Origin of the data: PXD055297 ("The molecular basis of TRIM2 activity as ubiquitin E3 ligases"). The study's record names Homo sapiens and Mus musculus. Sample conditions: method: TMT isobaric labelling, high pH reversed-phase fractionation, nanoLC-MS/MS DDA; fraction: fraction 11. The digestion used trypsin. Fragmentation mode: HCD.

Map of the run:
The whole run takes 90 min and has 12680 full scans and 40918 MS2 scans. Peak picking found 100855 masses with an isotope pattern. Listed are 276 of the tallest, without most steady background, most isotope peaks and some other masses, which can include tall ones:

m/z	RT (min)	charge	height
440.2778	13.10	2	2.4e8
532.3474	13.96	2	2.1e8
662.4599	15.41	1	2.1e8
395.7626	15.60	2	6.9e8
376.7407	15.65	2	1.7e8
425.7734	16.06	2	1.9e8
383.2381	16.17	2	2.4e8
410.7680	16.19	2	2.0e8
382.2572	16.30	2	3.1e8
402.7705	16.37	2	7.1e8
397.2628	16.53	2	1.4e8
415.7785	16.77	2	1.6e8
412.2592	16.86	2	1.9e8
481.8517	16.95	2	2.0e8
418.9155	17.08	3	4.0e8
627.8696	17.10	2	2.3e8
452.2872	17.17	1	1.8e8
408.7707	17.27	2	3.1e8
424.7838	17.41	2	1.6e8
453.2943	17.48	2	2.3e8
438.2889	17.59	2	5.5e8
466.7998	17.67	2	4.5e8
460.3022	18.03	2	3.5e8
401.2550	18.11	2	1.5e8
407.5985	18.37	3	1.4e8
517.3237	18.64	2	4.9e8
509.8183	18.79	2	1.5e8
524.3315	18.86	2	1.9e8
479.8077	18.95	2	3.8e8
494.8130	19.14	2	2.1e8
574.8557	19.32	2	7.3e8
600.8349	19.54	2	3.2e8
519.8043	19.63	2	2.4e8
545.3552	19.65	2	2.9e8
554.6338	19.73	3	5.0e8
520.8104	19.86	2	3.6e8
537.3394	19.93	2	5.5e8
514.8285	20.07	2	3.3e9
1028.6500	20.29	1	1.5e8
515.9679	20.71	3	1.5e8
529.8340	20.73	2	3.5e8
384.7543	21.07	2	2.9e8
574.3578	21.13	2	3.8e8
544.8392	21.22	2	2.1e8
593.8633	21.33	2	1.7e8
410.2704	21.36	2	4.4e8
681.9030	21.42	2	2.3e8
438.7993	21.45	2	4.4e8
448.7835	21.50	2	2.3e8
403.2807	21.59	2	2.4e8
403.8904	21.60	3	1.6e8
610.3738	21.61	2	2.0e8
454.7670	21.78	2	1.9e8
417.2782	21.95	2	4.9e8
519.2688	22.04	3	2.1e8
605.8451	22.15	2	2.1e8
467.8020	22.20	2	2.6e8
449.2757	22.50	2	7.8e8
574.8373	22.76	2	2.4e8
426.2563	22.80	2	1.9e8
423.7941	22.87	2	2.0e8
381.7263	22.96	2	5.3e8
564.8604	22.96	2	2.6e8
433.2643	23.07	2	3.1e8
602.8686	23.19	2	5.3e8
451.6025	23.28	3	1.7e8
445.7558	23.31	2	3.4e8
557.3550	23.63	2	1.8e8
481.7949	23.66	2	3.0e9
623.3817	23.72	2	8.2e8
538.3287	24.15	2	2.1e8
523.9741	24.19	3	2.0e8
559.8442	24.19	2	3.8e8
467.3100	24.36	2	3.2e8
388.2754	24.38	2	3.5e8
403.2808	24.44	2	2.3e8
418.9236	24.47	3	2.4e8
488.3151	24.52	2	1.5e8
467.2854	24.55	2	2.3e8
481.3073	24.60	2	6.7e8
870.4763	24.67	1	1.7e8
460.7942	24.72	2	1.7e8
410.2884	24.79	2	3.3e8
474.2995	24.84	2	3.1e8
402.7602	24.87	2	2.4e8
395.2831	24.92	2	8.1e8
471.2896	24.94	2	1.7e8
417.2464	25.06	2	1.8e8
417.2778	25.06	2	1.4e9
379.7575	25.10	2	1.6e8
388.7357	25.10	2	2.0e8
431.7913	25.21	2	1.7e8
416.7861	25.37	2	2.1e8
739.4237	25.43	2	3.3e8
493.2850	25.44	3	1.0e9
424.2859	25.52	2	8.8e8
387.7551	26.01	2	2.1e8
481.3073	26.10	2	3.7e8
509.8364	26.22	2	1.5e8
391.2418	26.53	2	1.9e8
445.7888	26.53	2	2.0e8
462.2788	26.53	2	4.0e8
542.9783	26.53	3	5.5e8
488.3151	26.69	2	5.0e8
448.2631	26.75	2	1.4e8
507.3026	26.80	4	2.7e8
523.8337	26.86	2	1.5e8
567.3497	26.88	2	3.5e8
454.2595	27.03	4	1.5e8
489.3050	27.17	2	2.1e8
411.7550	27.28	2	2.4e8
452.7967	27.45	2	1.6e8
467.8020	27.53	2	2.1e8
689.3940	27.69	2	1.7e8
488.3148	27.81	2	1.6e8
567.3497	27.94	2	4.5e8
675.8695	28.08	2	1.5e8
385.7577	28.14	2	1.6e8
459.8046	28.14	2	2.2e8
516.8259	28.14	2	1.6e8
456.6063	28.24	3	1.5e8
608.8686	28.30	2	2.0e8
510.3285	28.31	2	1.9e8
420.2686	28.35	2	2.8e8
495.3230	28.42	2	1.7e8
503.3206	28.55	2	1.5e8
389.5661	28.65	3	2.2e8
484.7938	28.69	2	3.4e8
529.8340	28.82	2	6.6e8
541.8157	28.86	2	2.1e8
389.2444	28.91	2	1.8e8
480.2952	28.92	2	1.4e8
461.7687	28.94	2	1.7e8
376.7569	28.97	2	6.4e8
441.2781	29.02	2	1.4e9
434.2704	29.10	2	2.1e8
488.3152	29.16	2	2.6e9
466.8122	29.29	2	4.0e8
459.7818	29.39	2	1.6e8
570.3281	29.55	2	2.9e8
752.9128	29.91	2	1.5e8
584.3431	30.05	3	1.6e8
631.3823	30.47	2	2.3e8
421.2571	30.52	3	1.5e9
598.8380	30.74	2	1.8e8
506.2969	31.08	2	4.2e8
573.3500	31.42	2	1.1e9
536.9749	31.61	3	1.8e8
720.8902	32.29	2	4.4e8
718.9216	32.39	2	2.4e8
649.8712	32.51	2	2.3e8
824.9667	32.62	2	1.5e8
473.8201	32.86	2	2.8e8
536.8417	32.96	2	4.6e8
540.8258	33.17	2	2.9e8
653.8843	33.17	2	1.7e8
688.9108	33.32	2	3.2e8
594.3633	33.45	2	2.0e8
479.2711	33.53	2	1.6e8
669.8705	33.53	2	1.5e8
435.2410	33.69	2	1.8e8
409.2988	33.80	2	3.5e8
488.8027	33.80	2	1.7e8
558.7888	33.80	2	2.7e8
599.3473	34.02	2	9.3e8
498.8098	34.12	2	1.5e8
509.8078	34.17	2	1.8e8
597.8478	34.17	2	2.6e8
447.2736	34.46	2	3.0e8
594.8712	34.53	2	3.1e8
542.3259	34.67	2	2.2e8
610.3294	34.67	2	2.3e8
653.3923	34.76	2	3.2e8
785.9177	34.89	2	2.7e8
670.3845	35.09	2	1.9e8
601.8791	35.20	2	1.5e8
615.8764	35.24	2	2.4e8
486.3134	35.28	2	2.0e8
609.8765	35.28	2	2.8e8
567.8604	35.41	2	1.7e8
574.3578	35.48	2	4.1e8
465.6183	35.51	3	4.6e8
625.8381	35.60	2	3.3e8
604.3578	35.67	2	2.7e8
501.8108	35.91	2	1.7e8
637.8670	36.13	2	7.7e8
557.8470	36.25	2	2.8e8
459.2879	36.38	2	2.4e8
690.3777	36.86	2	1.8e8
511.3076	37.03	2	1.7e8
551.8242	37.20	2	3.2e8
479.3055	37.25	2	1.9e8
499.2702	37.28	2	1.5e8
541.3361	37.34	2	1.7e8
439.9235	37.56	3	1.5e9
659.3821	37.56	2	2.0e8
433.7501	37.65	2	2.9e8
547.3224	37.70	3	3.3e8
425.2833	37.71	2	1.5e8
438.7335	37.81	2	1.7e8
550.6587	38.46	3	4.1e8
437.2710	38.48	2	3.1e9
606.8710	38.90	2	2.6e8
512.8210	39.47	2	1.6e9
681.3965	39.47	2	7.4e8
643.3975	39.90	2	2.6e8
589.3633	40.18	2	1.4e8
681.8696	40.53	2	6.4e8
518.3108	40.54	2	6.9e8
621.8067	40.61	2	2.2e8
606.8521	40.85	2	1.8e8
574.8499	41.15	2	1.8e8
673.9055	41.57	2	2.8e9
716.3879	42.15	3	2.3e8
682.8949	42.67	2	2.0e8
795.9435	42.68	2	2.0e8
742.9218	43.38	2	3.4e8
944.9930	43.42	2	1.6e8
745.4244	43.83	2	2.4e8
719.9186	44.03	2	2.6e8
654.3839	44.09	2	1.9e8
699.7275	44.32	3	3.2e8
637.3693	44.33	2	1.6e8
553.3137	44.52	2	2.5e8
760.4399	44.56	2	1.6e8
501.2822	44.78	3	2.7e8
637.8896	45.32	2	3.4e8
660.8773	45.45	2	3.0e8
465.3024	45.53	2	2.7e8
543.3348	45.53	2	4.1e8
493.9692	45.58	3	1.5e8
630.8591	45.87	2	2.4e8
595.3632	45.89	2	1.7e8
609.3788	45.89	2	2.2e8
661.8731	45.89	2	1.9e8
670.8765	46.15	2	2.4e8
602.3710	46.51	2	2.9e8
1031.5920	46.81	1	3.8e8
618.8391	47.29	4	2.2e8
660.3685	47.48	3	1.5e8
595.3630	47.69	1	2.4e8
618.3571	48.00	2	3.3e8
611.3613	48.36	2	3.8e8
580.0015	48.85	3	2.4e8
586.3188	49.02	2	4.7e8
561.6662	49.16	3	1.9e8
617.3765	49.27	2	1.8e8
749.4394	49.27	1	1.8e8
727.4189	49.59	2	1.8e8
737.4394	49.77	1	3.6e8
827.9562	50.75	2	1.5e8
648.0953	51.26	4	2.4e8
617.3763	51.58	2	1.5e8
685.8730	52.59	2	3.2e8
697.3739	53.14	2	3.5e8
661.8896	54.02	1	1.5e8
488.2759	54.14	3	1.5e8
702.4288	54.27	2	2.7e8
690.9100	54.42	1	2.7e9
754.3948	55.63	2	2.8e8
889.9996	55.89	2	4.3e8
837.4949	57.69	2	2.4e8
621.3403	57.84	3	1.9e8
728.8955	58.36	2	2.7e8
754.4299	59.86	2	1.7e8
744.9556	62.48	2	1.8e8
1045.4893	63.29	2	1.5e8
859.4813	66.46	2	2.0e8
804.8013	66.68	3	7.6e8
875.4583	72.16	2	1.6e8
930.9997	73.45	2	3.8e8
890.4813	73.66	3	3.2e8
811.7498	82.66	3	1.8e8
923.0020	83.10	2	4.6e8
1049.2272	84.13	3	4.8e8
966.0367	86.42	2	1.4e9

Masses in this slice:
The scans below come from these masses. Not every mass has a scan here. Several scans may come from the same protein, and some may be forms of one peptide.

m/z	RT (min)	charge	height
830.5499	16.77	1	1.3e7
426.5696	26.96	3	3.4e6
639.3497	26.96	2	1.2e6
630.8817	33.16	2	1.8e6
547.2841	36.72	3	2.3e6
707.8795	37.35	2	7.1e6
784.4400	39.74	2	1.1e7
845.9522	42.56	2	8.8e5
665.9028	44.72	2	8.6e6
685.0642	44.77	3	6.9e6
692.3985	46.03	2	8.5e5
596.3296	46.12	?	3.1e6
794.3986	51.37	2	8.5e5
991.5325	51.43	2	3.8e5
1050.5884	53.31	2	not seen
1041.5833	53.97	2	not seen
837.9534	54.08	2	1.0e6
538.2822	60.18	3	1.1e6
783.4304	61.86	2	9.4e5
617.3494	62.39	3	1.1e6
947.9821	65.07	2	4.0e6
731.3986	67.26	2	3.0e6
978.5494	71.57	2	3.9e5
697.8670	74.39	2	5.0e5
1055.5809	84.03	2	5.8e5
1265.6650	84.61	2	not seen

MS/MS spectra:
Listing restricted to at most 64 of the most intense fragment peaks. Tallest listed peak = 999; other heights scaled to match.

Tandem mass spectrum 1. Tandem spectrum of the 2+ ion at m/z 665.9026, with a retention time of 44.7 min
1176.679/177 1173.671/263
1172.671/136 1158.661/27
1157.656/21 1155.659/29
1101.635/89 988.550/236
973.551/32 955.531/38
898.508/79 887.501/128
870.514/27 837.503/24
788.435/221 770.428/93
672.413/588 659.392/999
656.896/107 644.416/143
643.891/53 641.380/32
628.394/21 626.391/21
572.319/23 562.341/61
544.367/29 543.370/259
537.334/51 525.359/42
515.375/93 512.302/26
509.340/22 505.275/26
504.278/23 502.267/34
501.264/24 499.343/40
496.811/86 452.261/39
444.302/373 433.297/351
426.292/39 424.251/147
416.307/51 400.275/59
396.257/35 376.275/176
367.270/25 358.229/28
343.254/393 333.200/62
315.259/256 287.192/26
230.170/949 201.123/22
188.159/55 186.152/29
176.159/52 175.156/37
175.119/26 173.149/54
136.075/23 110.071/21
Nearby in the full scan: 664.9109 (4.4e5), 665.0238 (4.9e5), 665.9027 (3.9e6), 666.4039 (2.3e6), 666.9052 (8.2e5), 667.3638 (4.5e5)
Peptide call: [+229.1629]-LTVEPEGK[+229.1629] (very high, 99%)
From: ATP-dependent RNA helicase SUPV3L1, mitochondrial (Supv3l1, Q80YD1)
Peak labels:
y4+: 659.39
tag ion: 230.17
b4+: 672.41
b1+: 343.25
b2+: 444.30
y2+: 433.30
b3+: 543.37
a1+: 315.26
y7+: 988.55
y5+: 788.44
y1+: 376.28
a4+: 644.42
y6+: 887.50
precursor-H2O++: 656.90
a3+: 515.38
y5-H2O+: 770.43
b6+: 898.51
y3+: 562.34
a2+: 416.31
b3-H2O+: 525.36
b2-H2O+: 426.29
b7+: 955.53
y4-H2O+: 641.38
a6+: 870.51
int TV: 201.12

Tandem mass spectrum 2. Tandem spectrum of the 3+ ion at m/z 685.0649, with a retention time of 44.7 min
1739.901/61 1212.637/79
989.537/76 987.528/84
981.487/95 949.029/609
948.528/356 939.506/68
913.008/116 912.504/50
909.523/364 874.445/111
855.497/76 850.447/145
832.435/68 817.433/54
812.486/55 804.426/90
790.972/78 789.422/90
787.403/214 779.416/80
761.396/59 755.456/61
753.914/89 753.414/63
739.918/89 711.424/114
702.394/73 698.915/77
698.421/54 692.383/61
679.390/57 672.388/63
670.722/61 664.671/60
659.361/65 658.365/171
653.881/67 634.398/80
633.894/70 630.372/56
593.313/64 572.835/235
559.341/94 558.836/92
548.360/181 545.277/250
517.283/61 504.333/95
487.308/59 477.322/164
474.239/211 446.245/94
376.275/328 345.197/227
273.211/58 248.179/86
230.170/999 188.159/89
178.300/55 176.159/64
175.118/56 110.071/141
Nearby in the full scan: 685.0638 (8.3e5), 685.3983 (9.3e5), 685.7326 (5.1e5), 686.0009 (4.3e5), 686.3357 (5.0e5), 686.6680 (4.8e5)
Peptide call: [+229.1629]-DEAIEK[+229.1629]PTYATK[+229.1629] (very high, 99%)
From: Actin-related protein 3 (Actr3, Q99JY9)
Peak labels:
tag ion: 230.17
y6+: 909.52
y1+: 376.28
b3+: 545.28
b6++: 572.84
b1+: 345.20
b5+: 787.40
b2+: 474.24
y3+: 548.36
b4+: 658.37
y2+: 477.32
y4+: 711.42
a2+: 446.25
b9++ M+1: 753.91
y7++ M+1: 634.40
y7++: 633.89
b9++: 753.41
a3+: 517.28
precursor-NH3+++: 679.39
y8++: 698.42

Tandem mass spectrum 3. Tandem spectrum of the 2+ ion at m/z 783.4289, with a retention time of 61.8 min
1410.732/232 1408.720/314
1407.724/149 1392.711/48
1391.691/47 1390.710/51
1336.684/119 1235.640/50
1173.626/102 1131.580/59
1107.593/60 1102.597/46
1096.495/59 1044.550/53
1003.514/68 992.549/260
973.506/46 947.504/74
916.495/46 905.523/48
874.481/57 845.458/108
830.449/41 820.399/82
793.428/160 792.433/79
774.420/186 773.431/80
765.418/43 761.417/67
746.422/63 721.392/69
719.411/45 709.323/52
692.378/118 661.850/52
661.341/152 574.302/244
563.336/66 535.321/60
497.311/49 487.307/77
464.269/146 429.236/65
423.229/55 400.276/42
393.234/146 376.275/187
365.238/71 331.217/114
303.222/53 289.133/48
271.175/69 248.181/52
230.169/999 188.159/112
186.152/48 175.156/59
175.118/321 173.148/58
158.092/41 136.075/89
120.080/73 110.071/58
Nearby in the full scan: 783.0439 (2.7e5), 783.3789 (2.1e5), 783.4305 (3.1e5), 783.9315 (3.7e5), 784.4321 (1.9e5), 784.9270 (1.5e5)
Peptide call: [+229.1629]-TQDSIAAGASFLR (very high, 99%)
From: Low-density lipoprotein receptor-related protein 11 (Lrp11, Q8CB67)
Peak labels:
tag ion: 230.17
y1+: 175.12
y10+: 992.55
b3+: 574.30
b5+: 774.42
b4+: 661.34
b1+: 331.22
b6+: 845.46
y8+: 792.43
imm(F): 120.08
y7+: 721.39
y2-NH3+: 271.18
a5+: 746.42
y11+: 1107.59
b10+: 1131.58
b9+: 1044.55
a1+: 303.22
y12+: 1235.64
y9+: 905.52
b8+: 973.51
b7+: 916.50
y1-NH3+: 158.09

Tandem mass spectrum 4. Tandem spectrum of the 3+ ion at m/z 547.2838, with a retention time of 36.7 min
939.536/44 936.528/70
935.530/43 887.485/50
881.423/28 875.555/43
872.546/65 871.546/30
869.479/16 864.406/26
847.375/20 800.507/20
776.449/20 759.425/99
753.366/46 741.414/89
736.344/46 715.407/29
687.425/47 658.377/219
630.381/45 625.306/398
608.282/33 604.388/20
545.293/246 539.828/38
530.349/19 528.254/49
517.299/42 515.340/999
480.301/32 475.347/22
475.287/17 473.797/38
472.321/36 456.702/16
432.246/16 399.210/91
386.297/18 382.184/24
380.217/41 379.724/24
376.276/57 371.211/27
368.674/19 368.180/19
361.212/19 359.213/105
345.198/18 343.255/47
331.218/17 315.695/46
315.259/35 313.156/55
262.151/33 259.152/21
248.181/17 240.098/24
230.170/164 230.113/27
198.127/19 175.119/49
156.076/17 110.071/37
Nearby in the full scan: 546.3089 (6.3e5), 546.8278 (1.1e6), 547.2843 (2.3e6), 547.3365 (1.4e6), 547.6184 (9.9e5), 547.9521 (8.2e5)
Peptide call: [+229.1629]-EWLTQQPEHSR (very high, 99%)
From: ATP-dependent RNA helicase SUPV3L1, mitochondrial (Supv3l1, Q80YD1)
Peak labels:
y5+: 625.31
b2+: 545.29
b3+: 658.38
tag ion: 230.17
b1+: 359.21
b4+: 759.43
y3+: 399.21
b4-H2O+: 741.41
y5++: 313.16
b5+: 887.49
y4+: 528.25
y1+: 175.12
y6+: 753.37
y6-NH3+: 736.34
a3+: 630.38
a2+: 517.30
imm(H): 110.07
y2+: 262.15
y5-NH3+: 608.28
y7+: 881.42
int TQ: 230.11
y3-NH3+: 382.18
y6-H2O++: 368.18
y6-NH3++: 368.67
a1+: 331.22
b5-H2O+: 869.48

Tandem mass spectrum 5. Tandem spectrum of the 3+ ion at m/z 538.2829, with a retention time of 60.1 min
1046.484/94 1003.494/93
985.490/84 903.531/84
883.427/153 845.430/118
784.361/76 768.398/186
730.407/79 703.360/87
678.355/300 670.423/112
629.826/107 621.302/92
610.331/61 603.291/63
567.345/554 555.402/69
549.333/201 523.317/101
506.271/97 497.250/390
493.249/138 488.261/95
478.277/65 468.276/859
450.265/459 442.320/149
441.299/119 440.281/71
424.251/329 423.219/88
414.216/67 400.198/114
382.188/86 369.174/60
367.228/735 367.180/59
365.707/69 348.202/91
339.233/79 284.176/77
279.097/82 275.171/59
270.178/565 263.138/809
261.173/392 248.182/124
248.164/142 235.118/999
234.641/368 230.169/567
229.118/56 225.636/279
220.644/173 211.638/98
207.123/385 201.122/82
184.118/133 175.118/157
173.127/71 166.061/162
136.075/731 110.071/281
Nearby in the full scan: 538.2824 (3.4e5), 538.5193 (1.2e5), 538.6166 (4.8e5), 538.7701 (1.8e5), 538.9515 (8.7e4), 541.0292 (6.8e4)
Peptide call: [+229.1629]-HTVYDGTLPHPF (very high, 99%)
From: Low-density lipoprotein receptor-related protein 2 (Lrp2, A2ARV4)
Peak labels:
int PH: 235.12
b2+: 468.28
y2+: 263.14
b1+: 367.23
imm(Y): 136.08
tag ion: 230.17
b3+: 567.35
b2-H2O+: 450.27
y4+: 497.25
int PH-CO: 207.12
b2++: 234.64
imm(H): 110.07
b2-H2O++: 225.64
b3-H2O+: 549.33
y7+: 768.40
y8+: 883.43
b7-H2O++: 493.25
b1++: 184.12
b5+: 845.43
y3+: 400.20
y9+: 1046.48
b7+: 1003.49
int LPH: 348.20
b5++: 423.22
y3-H2O+: 382.19
b7-H2O+: 985.49
int YD: 279.10
int TV: 201.12
b4+: 730.41
a1+: 339.23
b3++: 284.18
a2+: 440.28
int TV-CO: 173.13
b4++: 365.71
b5-H2O++: 414.22
y5+: 610.33
b3-H2O++: 275.17

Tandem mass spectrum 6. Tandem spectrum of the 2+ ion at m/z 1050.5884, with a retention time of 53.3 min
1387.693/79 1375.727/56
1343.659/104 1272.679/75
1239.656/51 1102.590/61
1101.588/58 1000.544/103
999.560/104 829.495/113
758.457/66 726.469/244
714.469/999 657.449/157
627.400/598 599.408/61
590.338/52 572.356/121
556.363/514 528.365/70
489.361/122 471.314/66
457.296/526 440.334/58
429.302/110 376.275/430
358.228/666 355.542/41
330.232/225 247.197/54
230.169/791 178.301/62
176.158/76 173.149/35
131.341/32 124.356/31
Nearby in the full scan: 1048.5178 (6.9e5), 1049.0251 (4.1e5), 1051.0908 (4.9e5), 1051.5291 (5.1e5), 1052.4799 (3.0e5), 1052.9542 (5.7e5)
Peptide call: [+229.1629]-QVVAVTGDGTNDGPALK[+229.1629] (very high, 99%)
From: Plasma membrane calcium-transporting ATPase 1 (Atp2b1, G5E829) (or a close relative)
Peak labels:
y5+: 714.47
tag ion: 230.17
b1+: 358.23
b4+: 627.40
b2+: 457.30
b3+: 556.36
y1+: 376.28
b5+: 726.47
a1+: 330.23
y4+: 657.45
y2+: 489.36
y6+: 829.50
a2+: 429.30
b8+: 999.56
a3+: 528.37
a4+: 599.41

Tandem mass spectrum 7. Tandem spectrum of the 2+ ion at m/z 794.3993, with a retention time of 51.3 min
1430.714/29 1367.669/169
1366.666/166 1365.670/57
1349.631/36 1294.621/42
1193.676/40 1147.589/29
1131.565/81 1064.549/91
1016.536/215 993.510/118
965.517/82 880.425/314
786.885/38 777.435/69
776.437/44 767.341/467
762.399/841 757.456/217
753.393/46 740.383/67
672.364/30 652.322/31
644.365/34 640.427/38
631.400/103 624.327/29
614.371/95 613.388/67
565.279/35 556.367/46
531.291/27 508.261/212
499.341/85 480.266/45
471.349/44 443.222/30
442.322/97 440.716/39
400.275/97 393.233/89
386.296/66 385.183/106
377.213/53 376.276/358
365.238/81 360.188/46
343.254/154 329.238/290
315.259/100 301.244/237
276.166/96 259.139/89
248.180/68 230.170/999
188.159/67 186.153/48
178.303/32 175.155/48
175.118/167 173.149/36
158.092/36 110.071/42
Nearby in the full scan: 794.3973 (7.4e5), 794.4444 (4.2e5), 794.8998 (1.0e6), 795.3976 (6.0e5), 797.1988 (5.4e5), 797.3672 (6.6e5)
Peptide call: [+229.1629]-YDGSDLIAM[+15.9949]TTR (very high, 99%)
From: Low-density lipoprotein receptor-related protein 2 (Lrp2, A2ARV4)
Peak labels:
tag ion: 230.17
precursor-CH4SO++: 762.40
b5+: 767.34
b6+: 880.43
y7-CH4SO+: 757.46
y10-CH4SO+: 1016.54
b2+: 508.26
y1+: 175.12
b7+: 993.51
y2+: 276.17
b8+: 1064.55
y2-NH3+: 259.14
b1+: 393.23
a7+: 965.52
y11-CH4SO+: 1131.57
a1+: 365.24
y3+: 377.21
y3-NH3+: 360.19
a2+: 480.27
b10-H2O+: 1294.62
y1-NH3+: 158.09
b3+: 565.28
b4+: 652.32
b9-CH4SO+: 1147.59
y5-CH4SO+: 531.29

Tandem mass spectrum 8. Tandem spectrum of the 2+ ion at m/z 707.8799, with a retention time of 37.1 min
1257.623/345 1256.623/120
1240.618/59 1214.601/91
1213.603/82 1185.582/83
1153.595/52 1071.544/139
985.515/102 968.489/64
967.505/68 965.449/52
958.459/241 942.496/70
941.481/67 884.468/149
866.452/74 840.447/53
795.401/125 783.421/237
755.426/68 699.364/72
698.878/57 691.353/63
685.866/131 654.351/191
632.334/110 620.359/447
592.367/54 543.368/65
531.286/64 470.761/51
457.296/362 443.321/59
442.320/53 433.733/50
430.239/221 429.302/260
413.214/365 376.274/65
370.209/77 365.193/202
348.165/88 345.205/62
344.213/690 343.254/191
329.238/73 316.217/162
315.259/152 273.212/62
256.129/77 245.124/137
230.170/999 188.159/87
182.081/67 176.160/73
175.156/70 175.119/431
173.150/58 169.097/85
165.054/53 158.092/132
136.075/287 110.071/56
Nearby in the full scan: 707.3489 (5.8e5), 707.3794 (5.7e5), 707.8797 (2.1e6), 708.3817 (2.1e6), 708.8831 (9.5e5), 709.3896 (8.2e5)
Peptide call: [+229.1629]-NIYYTTPASR (very high, 99%)
From: Low-density lipoprotein receptor-related protein 2 (Lrp2, A2ARV4)
Peak labels:
tag ion: 230.17
b1+: 344.21
b3+: 620.36
y1+: 175.12
y4-NH3+: 413.21
b2+: 457.30
imm(Y): 136.08
a2+: 429.30
y8+: 958.46
b4+: 783.42
y4+: 430.24
a1+: 316.22
b5+: 884.47
y9+: 1071.54
y2-NH3+: 245.12
y1-NH3+: 158.09
y7+: 795.40
y6+: 632.33
b6+: 985.52
int PA: 169.10
int PAS: 256.13
b5-H2O+: 866.45
precursor-NH3++: 699.36
b6-H2O+: 967.51
a4+: 755.43
y5+: 531.29
b6-NH3+: 968.49
precursor-H2O++: 698.88
a3+: 592.37
b8+: 1153.60

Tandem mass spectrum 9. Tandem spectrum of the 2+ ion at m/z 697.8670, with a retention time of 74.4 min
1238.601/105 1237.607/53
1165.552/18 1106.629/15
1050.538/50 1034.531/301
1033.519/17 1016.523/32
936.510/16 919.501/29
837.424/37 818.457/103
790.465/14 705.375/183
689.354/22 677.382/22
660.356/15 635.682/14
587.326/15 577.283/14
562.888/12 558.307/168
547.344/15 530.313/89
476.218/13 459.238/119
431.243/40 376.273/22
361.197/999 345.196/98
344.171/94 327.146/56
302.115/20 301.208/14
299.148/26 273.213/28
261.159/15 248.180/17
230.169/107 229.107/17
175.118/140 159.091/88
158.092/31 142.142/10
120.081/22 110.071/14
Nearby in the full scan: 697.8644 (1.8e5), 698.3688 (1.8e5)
Peptide call: [+229.1629]-DNVFLTDWR (very high, 99%)
From: Low-density lipoprotein receptor-related protein 2 (Lrp2, A2ARV4)
Peak labels:
y2+: 361.20
b7+: 1034.53
b4+: 705.38
b3+: 558.31
y1+: 175.12
b2+: 459.24
tag ion: 230.17
b5+: 818.46
b1+: 345.20
y2-NH3+: 344.17
a3+: 530.31
imm(W): 159.09
y8+: 1050.54
a2+: 431.24
y6+: 837.42
b7-H2O+: 1016.52
y1-NH3+: 158.09
b6+: 919.50
precursor-NH3++: 689.35
imm(F): 120.08
a4+: 677.38
int DW: 302.12
int FL: 261.16
a5+: 790.47
y3+: 476.22

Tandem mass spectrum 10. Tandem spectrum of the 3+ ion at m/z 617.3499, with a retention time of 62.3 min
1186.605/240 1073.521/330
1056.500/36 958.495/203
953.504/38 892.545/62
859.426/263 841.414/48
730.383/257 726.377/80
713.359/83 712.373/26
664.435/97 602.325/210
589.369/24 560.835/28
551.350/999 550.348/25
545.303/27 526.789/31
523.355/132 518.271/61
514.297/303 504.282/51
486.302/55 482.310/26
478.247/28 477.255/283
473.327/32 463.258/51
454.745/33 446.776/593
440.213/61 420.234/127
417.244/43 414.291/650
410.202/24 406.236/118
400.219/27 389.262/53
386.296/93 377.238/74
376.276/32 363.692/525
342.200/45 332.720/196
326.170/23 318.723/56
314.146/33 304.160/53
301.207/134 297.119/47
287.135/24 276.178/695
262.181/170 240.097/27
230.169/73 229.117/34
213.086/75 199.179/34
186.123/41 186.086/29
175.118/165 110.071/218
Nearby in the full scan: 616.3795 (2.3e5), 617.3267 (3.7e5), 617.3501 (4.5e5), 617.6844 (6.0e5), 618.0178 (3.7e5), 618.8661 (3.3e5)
Peptide call: [+229.1629]-AIHILDVEQGQLER (very high, 99%)
From: WD repeat-containing protein 55 (Wdr55, Q9CX97)
Peak labels:
b3+: 551.35
b3++: 276.18
b2+: 414.29
b6++: 446.78
y9+: 1073.52
y7+: 859.43
y6+: 730.38
y10+: 1186.61
imm(H): 110.07
y5+: 602.33
y8+: 958.50
b4++: 332.72
y1+: 175.12
b1+: 301.21
a3+: 523.36
b4+: 664.44
a2+: 386.30
y6-NH3+: 713.36
tag ion: 230.17
b6+: 892.55
b5++: 389.26
y2+: 304.16
y7-H2O+: 841.41
int ILD: 342.20
y3+: 417.24
y9-NH3+: 1056.50
int LD: 229.12
int QGQ: 314.15
int QG: 186.09
b8++: 560.84
y3-NH3+: 400.22
y4+: 545.30
y6-H2O+: 712.37
y2-NH3+: 287.14

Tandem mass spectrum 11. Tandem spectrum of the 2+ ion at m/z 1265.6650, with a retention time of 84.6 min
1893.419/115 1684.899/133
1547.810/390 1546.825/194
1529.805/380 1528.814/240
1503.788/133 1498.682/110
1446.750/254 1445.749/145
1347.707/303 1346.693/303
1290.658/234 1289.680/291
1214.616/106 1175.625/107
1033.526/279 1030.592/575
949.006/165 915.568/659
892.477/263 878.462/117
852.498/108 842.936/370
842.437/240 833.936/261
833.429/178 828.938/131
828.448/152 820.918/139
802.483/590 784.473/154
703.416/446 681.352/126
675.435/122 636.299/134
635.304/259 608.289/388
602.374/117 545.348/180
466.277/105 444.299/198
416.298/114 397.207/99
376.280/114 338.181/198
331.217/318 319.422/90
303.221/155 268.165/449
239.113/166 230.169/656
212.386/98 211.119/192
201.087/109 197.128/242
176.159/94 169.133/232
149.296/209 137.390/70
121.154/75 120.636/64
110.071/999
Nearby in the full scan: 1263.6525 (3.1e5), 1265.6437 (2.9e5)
Peptide call: [+229.1629]-TLTGTVIDSGDGVTHVIPVAEGY (very high, 99%)
From: Actin-related protein 3 (Actr3, Q99JY9)
Peak labels:
imm(H): 110.07
b7+: 915.57
tag ion: 230.17
b6+: 802.48
b8+: 1030.59
int PVA: 268.17
b5+: 703.42
b14-H2O+ M+1: 1529.81
b15++ M+1: 842.94
b1+: 331.22
b12+ M+1: 1347.71
b12+: 1346.69
b11+: 1289.68
b15-H2O++ M+1: 833.94
y6+: 635.30
int PV: 197.13
b14-H2O+: 1528.81
b15++: 842.44
int PV-CO: 169.13
b2+: 444.30
int VTH: 338.18
b14+: 1546.83
int TH-CO: 211.12
b3+: 545.35
b15-H2O++: 833.43
int TH: 239.11
a1+: 303.22
b6-H2O+: 784.47
b13+: 1445.75
b4+: 602.37
int AE: 201.09
int PVAE: 397.21

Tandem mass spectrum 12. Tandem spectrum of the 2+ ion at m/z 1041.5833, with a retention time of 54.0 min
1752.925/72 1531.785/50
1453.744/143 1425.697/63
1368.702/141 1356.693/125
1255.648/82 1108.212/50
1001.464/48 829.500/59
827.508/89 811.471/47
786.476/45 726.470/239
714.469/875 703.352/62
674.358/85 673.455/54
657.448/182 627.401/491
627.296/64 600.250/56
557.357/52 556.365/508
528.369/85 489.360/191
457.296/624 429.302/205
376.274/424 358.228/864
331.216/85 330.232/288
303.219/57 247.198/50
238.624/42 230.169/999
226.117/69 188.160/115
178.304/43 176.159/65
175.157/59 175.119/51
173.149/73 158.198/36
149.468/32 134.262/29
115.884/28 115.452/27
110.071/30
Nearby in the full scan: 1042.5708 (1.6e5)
Relative to scan 6, the neutral mass is about 18.01 Da lighter. Shared peaks include that scan's b3+, b4+, b5+, y1+, y2+, y4+, y5+ and y6+.
Peptide call: [+229.1629]-QVVAVTGD[-18.0106]GTNDGPALK[+229.1629] (low, 55%); or [+229.1629]-QVVAVTGDGT[-18.0106]NDGPALK[+229.1629] (very low, 25%)
Localization is not certain.
From: Plasma membrane calcium-transporting ATPase 1 (Atp2b1, G5E829) (or a close relative)
Peak labels (best match):
tag ion: 230.17
y5+: 714.47
b1+: 358.23
b2+: 457.30
b3+: 556.37
b4+: 627.40
y1+: 376.27
a1+: 330.23
b5+: 726.47
a2+: 429.30
y2+: 489.36
y4+: 657.45
b12+: 1368.70
y12+: 1356.69
a3+: 528.37
y11+: 1255.65
int GPA: 226.12
y6+: 829.50

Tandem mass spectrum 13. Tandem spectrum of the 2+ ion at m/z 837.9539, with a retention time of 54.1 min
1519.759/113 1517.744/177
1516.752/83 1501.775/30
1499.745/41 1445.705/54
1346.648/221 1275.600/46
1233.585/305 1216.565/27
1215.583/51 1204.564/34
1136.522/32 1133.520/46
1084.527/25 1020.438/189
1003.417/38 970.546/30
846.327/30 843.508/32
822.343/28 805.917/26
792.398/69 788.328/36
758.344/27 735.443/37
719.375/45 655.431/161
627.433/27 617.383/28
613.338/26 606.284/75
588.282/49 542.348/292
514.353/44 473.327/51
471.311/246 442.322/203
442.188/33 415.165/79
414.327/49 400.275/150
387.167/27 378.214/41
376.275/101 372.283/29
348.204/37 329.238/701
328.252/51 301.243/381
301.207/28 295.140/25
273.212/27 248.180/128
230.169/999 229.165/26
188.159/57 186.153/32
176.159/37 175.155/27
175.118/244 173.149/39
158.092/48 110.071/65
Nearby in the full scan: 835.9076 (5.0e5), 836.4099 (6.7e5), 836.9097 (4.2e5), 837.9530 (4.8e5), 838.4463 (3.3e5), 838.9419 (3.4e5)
Peptide call: [+229.1629]-VIPSQESMQLASR (very high, 99%)
From: Esterase OVCA2 (Ovca2, Q9D7E3)
Peak labels:
tag ion: 230.17
b1+: 329.24
a1+: 301.24
y11+: 1233.59
y1+: 175.12
y12+: 1346.65
b2+: 442.32
y7+: 792.40
y11-H2O+: 1215.58
a2+: 414.33
y1-NH3+: 158.09
int PSQE: 442.19
y10+: 1136.52
b7+: 970.55
y11-NH3+: 1216.57
Probable second peptide in the scan: [+229.1629]-VAAALPGMESTQDR (2+, m/z 837.94): b2+ 400.28, b3+ 471.31, b4+ 542.35, y5+ 606.28, b5+ 655.43, y9+ 1020.44, y10+ 1133.52, y11+ 1204.56, y12+ 1275.60

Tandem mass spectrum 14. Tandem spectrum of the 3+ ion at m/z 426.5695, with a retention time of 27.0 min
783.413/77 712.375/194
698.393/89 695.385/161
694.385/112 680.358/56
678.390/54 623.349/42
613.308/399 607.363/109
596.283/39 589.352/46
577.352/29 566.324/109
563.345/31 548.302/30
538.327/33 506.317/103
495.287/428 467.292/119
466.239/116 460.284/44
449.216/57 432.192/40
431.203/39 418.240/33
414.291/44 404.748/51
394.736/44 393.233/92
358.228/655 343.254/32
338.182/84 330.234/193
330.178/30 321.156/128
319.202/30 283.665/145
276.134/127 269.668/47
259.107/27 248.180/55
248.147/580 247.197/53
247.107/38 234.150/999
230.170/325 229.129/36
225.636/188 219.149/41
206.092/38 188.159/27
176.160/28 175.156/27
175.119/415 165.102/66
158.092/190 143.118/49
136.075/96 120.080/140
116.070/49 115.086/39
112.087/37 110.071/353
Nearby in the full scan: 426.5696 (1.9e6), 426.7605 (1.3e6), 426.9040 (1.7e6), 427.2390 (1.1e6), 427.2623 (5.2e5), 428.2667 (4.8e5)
Peptide call: [+229.1629]-QHAVFQYR (very high, 99%)
From: Smad nuclear-interacting protein 1 (Snip1, Q8BIZ6)
Peak labels:
b1+: 358.23
b2++: 248.15
b2+: 495.29
y1+: 175.12
y4+: 613.31
imm(H): 110.07
tag ion: 230.17
y5+: 712.38
a1+: 330.23
y1-NH3+: 158.09
b3++: 283.67
imm(F): 120.08
y2-NH3+: 321.16
int FQ: 276.13
a2+: 467.29
y3+: 466.24
b3+: 566.32
imm(Y): 136.08
y2+: 338.18
y6+: 783.41
y3-NH3+: 449.22
y4-NH3+: 596.28
imm(R-NH3): 112.09
a3+: 538.33

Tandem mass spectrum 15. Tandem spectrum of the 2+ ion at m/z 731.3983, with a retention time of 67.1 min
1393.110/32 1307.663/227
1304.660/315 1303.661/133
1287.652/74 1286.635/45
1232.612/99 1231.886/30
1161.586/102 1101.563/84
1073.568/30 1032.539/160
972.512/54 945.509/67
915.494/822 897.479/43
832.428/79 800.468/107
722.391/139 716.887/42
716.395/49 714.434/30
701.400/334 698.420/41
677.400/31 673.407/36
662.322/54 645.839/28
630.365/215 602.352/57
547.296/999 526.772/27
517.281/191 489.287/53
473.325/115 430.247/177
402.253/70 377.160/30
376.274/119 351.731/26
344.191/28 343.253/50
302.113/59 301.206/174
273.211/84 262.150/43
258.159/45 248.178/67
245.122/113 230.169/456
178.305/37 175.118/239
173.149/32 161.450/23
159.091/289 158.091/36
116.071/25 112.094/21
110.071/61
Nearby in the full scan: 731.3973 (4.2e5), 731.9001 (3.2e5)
Peptide call: [+229.1629]-AESLAVDWVSR (very high, 99%)
From: Low-density lipoprotein receptor-related protein 2 (Lrp2, A2ARV4)
Peak labels:
y4+: 547.30
b7+: 915.49
tag ion: 230.17
b5+: 701.40
imm(W): 159.09
y1+: 175.12
b4+: 630.37
b3+: 517.28
b2+: 430.25
b1+: 301.21
y9+: 1032.54
precursor-H2O++: 722.39
y2-NH3+: 245.12
b6+: 800.47
y10+: 1161.59
a1+: 273.21
b8+: 1101.56
y7+: 832.43
a2+: 402.25
y8+: 945.51
int DW: 302.11
y5+: 662.32
a3+: 489.29
y2+: 262.15
b7-H2O+: 897.48
y1-NH3+: 158.09
a5+: 673.41
y3-NH3+: 344.19

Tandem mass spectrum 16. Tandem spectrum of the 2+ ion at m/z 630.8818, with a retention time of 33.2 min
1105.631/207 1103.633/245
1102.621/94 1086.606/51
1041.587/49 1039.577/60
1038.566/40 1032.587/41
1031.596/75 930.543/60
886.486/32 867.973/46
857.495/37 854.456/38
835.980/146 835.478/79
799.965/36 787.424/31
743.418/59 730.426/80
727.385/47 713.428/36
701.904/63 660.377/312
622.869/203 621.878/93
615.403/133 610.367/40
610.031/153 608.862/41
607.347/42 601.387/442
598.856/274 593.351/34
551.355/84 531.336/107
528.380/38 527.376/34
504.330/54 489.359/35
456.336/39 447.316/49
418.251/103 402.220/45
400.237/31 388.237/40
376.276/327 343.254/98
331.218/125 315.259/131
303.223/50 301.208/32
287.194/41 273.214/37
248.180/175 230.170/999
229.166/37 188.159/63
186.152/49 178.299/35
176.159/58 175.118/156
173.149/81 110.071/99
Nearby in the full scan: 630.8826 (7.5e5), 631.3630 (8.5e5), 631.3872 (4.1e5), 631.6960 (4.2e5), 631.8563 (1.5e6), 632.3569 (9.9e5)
Peptide call: [+229.1629]-TSLEPQK[+229.1629] (very high, 99%)
From: 1-phosphatidylinositol 4,5-bisphosphate phosphodiesterase beta-3 (Plcb3, P51432)
Peak labels:
tag ion: 230.17
y3+: 601.39
y1+: 376.28
b4+: 660.38
b1+: 331.22
b3+: 531.34
b2+: 418.25
precursor-H2O++: 621.88
y4+: 730.43
y6+: 930.54
y2+: 504.33
a1+: 303.22
b2-H2O+: 400.24

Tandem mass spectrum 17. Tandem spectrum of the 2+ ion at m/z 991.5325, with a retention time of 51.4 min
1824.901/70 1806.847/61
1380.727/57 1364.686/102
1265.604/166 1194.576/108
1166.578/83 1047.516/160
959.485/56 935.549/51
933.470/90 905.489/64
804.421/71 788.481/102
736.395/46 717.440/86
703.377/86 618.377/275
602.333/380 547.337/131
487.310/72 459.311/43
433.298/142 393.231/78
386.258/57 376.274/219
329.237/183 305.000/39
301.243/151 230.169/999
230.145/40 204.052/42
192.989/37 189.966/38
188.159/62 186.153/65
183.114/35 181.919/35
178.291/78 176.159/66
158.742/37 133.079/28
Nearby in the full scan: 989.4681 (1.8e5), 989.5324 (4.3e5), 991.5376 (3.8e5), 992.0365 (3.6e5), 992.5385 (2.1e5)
Peptide call: [+229.1629]-VGTDTTENFAVANGK[+229.1629] (very high, 99%)
From: Ubiquitin carboxyl-terminal hydrolase 10 (Usp10, P52479)
Peak labels:
tag ion: 230.17
b4+: 602.33
y4+: 618.38
y1+: 376.27
b1+: 329.24
b10+: 1265.60
b8+: 1047.52
a1+: 301.24
y2+: 433.30
y3+: 547.34
b9+: 1194.58
y6+: 788.48
b11+: 1364.69
b7+: 933.47
y5+: 717.44
b5+: 703.38
a9+: 1166.58
b3+: 487.31
b6+: 804.42
b2+: 386.26
y11+: 1380.73
y7+: 935.55
a3+: 459.31

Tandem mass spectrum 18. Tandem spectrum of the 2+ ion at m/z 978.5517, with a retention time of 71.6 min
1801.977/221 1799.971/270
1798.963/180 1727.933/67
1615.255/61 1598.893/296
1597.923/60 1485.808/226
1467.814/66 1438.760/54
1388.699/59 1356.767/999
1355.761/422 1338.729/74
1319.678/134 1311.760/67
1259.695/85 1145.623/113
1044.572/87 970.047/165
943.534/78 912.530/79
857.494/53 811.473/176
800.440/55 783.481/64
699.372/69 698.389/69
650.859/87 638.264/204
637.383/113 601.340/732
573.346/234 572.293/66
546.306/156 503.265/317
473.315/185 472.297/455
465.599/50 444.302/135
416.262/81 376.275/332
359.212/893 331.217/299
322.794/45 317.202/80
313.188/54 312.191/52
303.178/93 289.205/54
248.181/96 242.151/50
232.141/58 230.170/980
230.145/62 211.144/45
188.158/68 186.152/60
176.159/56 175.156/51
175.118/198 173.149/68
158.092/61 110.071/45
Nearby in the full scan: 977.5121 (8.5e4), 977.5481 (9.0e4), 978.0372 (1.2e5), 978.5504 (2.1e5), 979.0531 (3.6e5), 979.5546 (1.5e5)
Peptide call: [+229.1629]-ELEPITTSQALQIAGR (very high, 99%)
From: ATP-dependent RNA helicase SUPV3L1, mitochondrial (Supv3l1, Q80YD1)
Peak labels:
tag ion: 230.17
b1+: 359.21
b3+: 601.34
b2+: 472.30
y13+: 1355.76
a1+: 331.22
a3+: 573.35
y1+: 175.12
b5+: 811.47
precursor-NH3++: 970.05
a2+: 444.30
y11+: 1145.62
y3+: 303.18
y10+: 1044.57
y4+: 416.26
b6+: 912.53
y9+: 943.53
y13-NH3+: 1338.73
b4+: 698.39
a5+: 783.48
y1-NH3+: 158.09
y2+: 232.14
int QAL: 313.19
int PIT: 312.19
int LQ: 242.15
int PI: 211.14

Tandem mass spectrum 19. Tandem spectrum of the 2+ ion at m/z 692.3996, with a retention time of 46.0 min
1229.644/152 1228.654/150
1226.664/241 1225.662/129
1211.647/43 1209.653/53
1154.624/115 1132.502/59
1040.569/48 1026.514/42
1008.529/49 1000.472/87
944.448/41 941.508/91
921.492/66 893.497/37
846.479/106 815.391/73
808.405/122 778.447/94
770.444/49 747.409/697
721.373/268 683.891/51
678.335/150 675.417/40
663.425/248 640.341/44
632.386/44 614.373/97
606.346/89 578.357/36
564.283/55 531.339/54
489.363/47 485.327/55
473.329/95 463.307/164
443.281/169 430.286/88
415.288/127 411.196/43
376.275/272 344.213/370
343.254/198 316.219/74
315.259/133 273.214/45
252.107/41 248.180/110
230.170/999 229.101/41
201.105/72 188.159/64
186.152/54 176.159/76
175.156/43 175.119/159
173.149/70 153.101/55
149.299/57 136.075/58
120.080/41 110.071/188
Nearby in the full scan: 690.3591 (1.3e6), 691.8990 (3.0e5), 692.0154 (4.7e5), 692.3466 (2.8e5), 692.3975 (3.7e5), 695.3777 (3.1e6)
Peptide call: [+229.1629]-NVYDSISK[+229.1629] (very high, 99%)
From: Plasma membrane calcium-transporting ATPase 1 (Atp2b1, G5E829) (or a close relative)
Peak labels:
tag ion: 230.17
b1+: 344.21
y1+: 376.28
b4+: 721.37
y4+: 663.43
b2+: 443.28
y2+: 463.31
a2+: 415.29
b5+: 808.41
y5+: 778.45
y6+: 941.51
b3+: 606.35
a1+: 316.22
b6+: 921.49
imm(Y): 136.08
precursor-NH3++: 683.89
b7+: 1008.53
y7+: 1040.57
a6+: 893.50
a3+: 578.36

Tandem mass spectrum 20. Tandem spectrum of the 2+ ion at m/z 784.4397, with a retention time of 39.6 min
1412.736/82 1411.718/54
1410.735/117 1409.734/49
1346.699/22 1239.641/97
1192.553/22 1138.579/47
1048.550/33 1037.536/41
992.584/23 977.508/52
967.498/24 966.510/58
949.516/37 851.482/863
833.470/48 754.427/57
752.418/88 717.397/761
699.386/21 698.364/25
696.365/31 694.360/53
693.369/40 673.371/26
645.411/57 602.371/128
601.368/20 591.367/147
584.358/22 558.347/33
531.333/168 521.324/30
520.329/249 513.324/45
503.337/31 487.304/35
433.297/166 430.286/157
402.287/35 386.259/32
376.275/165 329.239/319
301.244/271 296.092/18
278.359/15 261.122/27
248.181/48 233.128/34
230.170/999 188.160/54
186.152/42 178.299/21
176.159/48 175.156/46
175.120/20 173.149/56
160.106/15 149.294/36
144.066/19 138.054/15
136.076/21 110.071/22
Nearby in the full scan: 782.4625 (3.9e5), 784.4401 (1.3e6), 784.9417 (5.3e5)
Peptide call: [+229.1629]-VTTADPYASGK[+229.1629] (very high, 99%)
From: Large ribosomal subunit protein bL19m (Mrpl19, Q9D338)
Peak labels:
tag ion: 230.17
y6+: 851.48
b5+: 717.40
b1+: 329.24
a1+: 301.24
y3+: 520.33
b3+: 531.33
y2+: 433.30
y1+: 376.28
b2+: 430.29
y4+: 591.37
b4+: 602.37
y10+: 1239.64
y7+: 966.51
y5+: 754.43
b7+: 977.51
y6-H2O+: 833.47
b3-H2O+: 513.32
y8+: 1037.54
a7+: 949.52
a2+: 402.29
int PY-CO: 233.13
b8+: 1048.55
a3+: 503.34
int PY: 261.12
b4-H2O+: 584.36
b5-H2O+: 699.39
imm(Y): 136.08

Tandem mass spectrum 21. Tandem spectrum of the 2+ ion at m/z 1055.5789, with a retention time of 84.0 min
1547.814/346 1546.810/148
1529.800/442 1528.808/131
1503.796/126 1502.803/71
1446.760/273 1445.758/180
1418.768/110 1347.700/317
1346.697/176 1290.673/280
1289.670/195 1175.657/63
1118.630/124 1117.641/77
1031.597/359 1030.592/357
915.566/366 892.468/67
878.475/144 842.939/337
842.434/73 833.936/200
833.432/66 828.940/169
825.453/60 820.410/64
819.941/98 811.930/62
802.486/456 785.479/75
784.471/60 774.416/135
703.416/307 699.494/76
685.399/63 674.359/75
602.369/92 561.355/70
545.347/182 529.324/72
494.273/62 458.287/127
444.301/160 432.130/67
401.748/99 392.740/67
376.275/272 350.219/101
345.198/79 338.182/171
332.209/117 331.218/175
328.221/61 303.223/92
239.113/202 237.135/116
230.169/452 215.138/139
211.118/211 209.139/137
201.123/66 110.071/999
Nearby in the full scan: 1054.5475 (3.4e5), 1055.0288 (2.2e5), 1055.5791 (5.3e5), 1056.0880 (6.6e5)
Against scan 11, this peptide measures about 420.17 Da lighter. The peaks in common include that scan's b6+, b7+, b8+, b11+, b12+, b13+, b14+ and b15++. Shifted by that mass: scan 11's y6+ to 215.14 (y2+ here).
Peptide call: [+229.1629]-TLTGTVIDSGDGVTHVIPV (very high, 99%)
From: Actin-related protein 3 (Actr3, Q99JY9)
Peak labels:
imm(H): 110.07
b6+: 802.49
tag ion: 230.17
b7+: 915.57
b8+ M+1: 1031.60
b8+: 1030.59
y16-H2O+: 1547.81
b5+: 703.42
y13-H2O+: 1290.67
b13+ M+1: 1446.76
int TH-CO: 211.12
int TH: 239.11
y17++: 833.94
b11+: 1289.67
b3+: 545.35
b13+: 1445.76
b12+: 1346.70
b1+: 331.22
int VTH: 338.18
b2+: 444.30
b14+: 1546.81
y2+: 215.14
int HV-CO: 209.14
b14-H2O+: 1528.81
int HV: 237.14
int HVI: 350.22
b4+: 602.37
a1+: 303.22
b9+: 1117.64
b15++: 842.43
b15-H2O++: 833.43
int TV: 201.12
b5-H2O+: 685.40
y3+: 328.22
b6-H2O+: 784.47

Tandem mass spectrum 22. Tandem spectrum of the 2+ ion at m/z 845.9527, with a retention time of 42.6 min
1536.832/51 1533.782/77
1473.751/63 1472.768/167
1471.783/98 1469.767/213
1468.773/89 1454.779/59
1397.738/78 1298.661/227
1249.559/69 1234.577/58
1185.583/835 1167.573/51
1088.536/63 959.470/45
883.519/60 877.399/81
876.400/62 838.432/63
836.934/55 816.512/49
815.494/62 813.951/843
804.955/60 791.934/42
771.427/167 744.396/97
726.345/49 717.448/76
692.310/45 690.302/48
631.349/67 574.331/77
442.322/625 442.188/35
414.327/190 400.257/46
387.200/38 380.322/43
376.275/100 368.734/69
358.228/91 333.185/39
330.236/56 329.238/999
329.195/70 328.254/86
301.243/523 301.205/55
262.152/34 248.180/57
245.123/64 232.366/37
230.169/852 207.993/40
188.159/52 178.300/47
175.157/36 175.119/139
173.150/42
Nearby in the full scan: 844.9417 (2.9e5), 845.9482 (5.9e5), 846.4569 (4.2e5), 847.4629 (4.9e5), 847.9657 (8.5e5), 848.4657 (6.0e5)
Relative to scan 13, this peptide measures about 16.00 Da heavier. Shared peaks include that scan's b1+, b2+ and y1+. Shifted by that mass: that scan's y11+ to 1249.56.
Peptide call: [+229.1629]-VIPSQESM[+15.9949]QLASR (very high, 99%)
From: Esterase OVCA2 (Ovca2, Q9D7E3)
Peak labels:
b1+: 329.24
tag ion: 230.17
precursor-CH4SO++: 813.95
y11-CH4SO+: 1185.58
b2+: 442.32
a1+: 301.24
y12-CH4SO+: 1298.66
a2+: 414.33
y1+: 175.12
y7-CH4SO+: 744.40
y5+: 574.33
y11+: 1249.56
y2-NH3+: 245.12
y10-CH4SO+: 1088.54
b6+: 883.52
precursor-H2O++: 836.93
y3+: 333.19
y2+: 262.15

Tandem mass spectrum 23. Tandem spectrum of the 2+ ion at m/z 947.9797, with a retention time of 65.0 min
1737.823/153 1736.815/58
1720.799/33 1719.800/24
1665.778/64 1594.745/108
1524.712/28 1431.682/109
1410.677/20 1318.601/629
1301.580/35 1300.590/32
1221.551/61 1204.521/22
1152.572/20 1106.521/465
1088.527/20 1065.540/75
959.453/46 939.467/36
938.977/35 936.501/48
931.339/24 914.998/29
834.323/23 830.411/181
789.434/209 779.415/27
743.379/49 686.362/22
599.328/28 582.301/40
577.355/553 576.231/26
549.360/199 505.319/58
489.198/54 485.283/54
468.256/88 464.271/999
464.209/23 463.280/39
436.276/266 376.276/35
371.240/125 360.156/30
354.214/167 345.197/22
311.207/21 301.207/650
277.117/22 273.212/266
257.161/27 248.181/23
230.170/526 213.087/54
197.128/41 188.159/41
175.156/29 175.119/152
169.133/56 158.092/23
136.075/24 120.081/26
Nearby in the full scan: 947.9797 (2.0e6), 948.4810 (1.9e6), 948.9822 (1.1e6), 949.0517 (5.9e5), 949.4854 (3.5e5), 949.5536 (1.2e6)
Peptide call: [+229.1629]-AYLPDFESGSNNPVR (very high, 99%)
From: Low-density lipoprotein receptor-related protein 2 (Lrp2, A2ARV4)
Peak labels:
b2+: 464.27
b1+: 301.21
y12+: 1318.60
b3+: 577.36
tag ion: 230.17
y10+: 1106.52
a1+: 273.21
a2+: 436.28
b5+: 789.43
a3+: 549.36
y8+: 830.41
y3-NH3+: 354.21
y1+: 175.12
y3+: 371.24
y13+: 1431.68
y14+: 1594.75
y4-NH3+: 468.26
b7+: 1065.54
y11+: 1221.55
int PV-CO: 169.13
int PD: 213.09
int PDFE: 489.20
y4+: 485.28
y7+: 743.38
b6+: 936.50
y9+: 959.45
int PV: 197.13
y5-NH3+: 582.30
precursor-NH3++: 939.47
precursor-H2O++: 938.98
y12-NH3+: 1301.58
y12-H2O+: 1300.59
int PDF: 360.16
b12+: 1524.71
y5+: 599.33
y2-NH3+: 257.16
imm(F): 120.08
int PDFES: 576.23
imm(Y): 136.08
y1-NH3+: 158.09
int FE: 277.12
y11-NH3+: 1204.52
y6+: 686.36
b11+: 1410.68
b8+: 1152.57

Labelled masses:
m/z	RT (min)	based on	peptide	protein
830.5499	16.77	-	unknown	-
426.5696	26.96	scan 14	[+229.1629]-QHAVFQYR	Snip1
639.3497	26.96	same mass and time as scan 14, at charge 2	[+229.1629]-QHAVFQYR	Snip1
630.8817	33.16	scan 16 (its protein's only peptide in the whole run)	[+229.1629]-TSLEPQK[+229.1629]	Plcb3 (rests on one peptide)
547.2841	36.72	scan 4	[+229.1629]-EWLTQQPEHSR	Supv3l1
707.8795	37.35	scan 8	[+229.1629]-NIYYTTPASR	Lrp2
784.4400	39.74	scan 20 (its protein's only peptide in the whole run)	[+229.1629]-VTTADPYASGK[+229.1629]	Mrpl19 (rests on one peptide)
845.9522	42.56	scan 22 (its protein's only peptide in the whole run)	[+229.1629]-VIPSQESM[+15.9949]QLASR	Ovca2 (rests on one peptide)
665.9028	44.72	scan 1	[+229.1629]-LTVEPEGK[+229.1629]	Supv3l1
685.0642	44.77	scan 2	[+229.1629]-DEAIEK[+229.1629]PTYATK[+229.1629]	Actr3
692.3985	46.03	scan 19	[+229.1629]-NVYDSISK[+229.1629]	Atp2b1 (or a close relative)
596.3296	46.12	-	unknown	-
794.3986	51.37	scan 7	[+229.1629]-YDGSDLIAM[+15.9949]TTR	Lrp2
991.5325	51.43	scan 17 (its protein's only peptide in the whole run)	[+229.1629]-VGTDTTENFAVANGK[+229.1629]	Usp10 (rests on one peptide)
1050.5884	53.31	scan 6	[+229.1629]-QVVAVTGDGTNDGPALK[+229.1629]	Atp2b1 (or a close relative)
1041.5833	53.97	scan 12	[+229.1629]-QVVAVTGD[-18.0106]GTNDGPALK[+229.1629] (site uncertain)	Atp2b1 (or a close relative)
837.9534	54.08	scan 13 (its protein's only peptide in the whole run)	[+229.1629]-VIPSQESMQLASR	Ovca2 (rests on one peptide)
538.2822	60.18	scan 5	[+229.1629]-HTVYDGTLPHPF	Lrp2
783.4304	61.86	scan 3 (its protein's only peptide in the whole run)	[+229.1629]-TQDSIAAGASFLR	Lrp11 (rests on one peptide)
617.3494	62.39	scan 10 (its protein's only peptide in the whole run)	[+229.1629]-AIHILDVEQGQLER	Wdr55 (rests on one peptide)
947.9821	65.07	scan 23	[+229.1629]-AYLPDFESGSNNPVR	Lrp2
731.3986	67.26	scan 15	[+229.1629]-AESLAVDWVSR	Lrp2
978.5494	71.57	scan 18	[+229.1629]-ELEPITTSQALQIAGR	Supv3l1
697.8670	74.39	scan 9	[+229.1629]-DNVFLTDWR	Lrp2
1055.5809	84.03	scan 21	[+229.1629]-TLTGTVIDSGDGVTHVIPV	Actr3
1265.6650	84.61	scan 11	[+229.1629]-TLTGTVIDSGDGVTHVIPVAEGY	Actr3

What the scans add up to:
- Scans 1, 4 and 18: 3 peptides of ATP-dependent RNA helicase SUPV3L1, mitochondrial (Supv3l1, Q80YD1). These scans cover residues 260-267, 455-470 and 754-764 of its 779 residues.
- Scans 2, 11 and 21: 3 peptides of Actin-related protein 3 (Actr3, Q99JY9). These scans cover residues 64-75 and 162-184 of its 418 residues.
- Scans 5, 7, 8, 9, 15 and 23: 6 peptides of Low-density lipoprotein receptor-related protein 2 (Lrp2, A2ARV4). These scans cover residues 923-931, 1835-1844, 2622-2633, 3274-3284, 3402-3413 and 4120-4134 of its 4660 residues.
- Scans 6, 12 and 19: 2 peptides of Plasma membrane calcium-transporting ATPase 1 (Atp2b1, G5E829). These scans cover residues 790-806 and 847-854 of its 1220 residues. Each could also come from a close relative.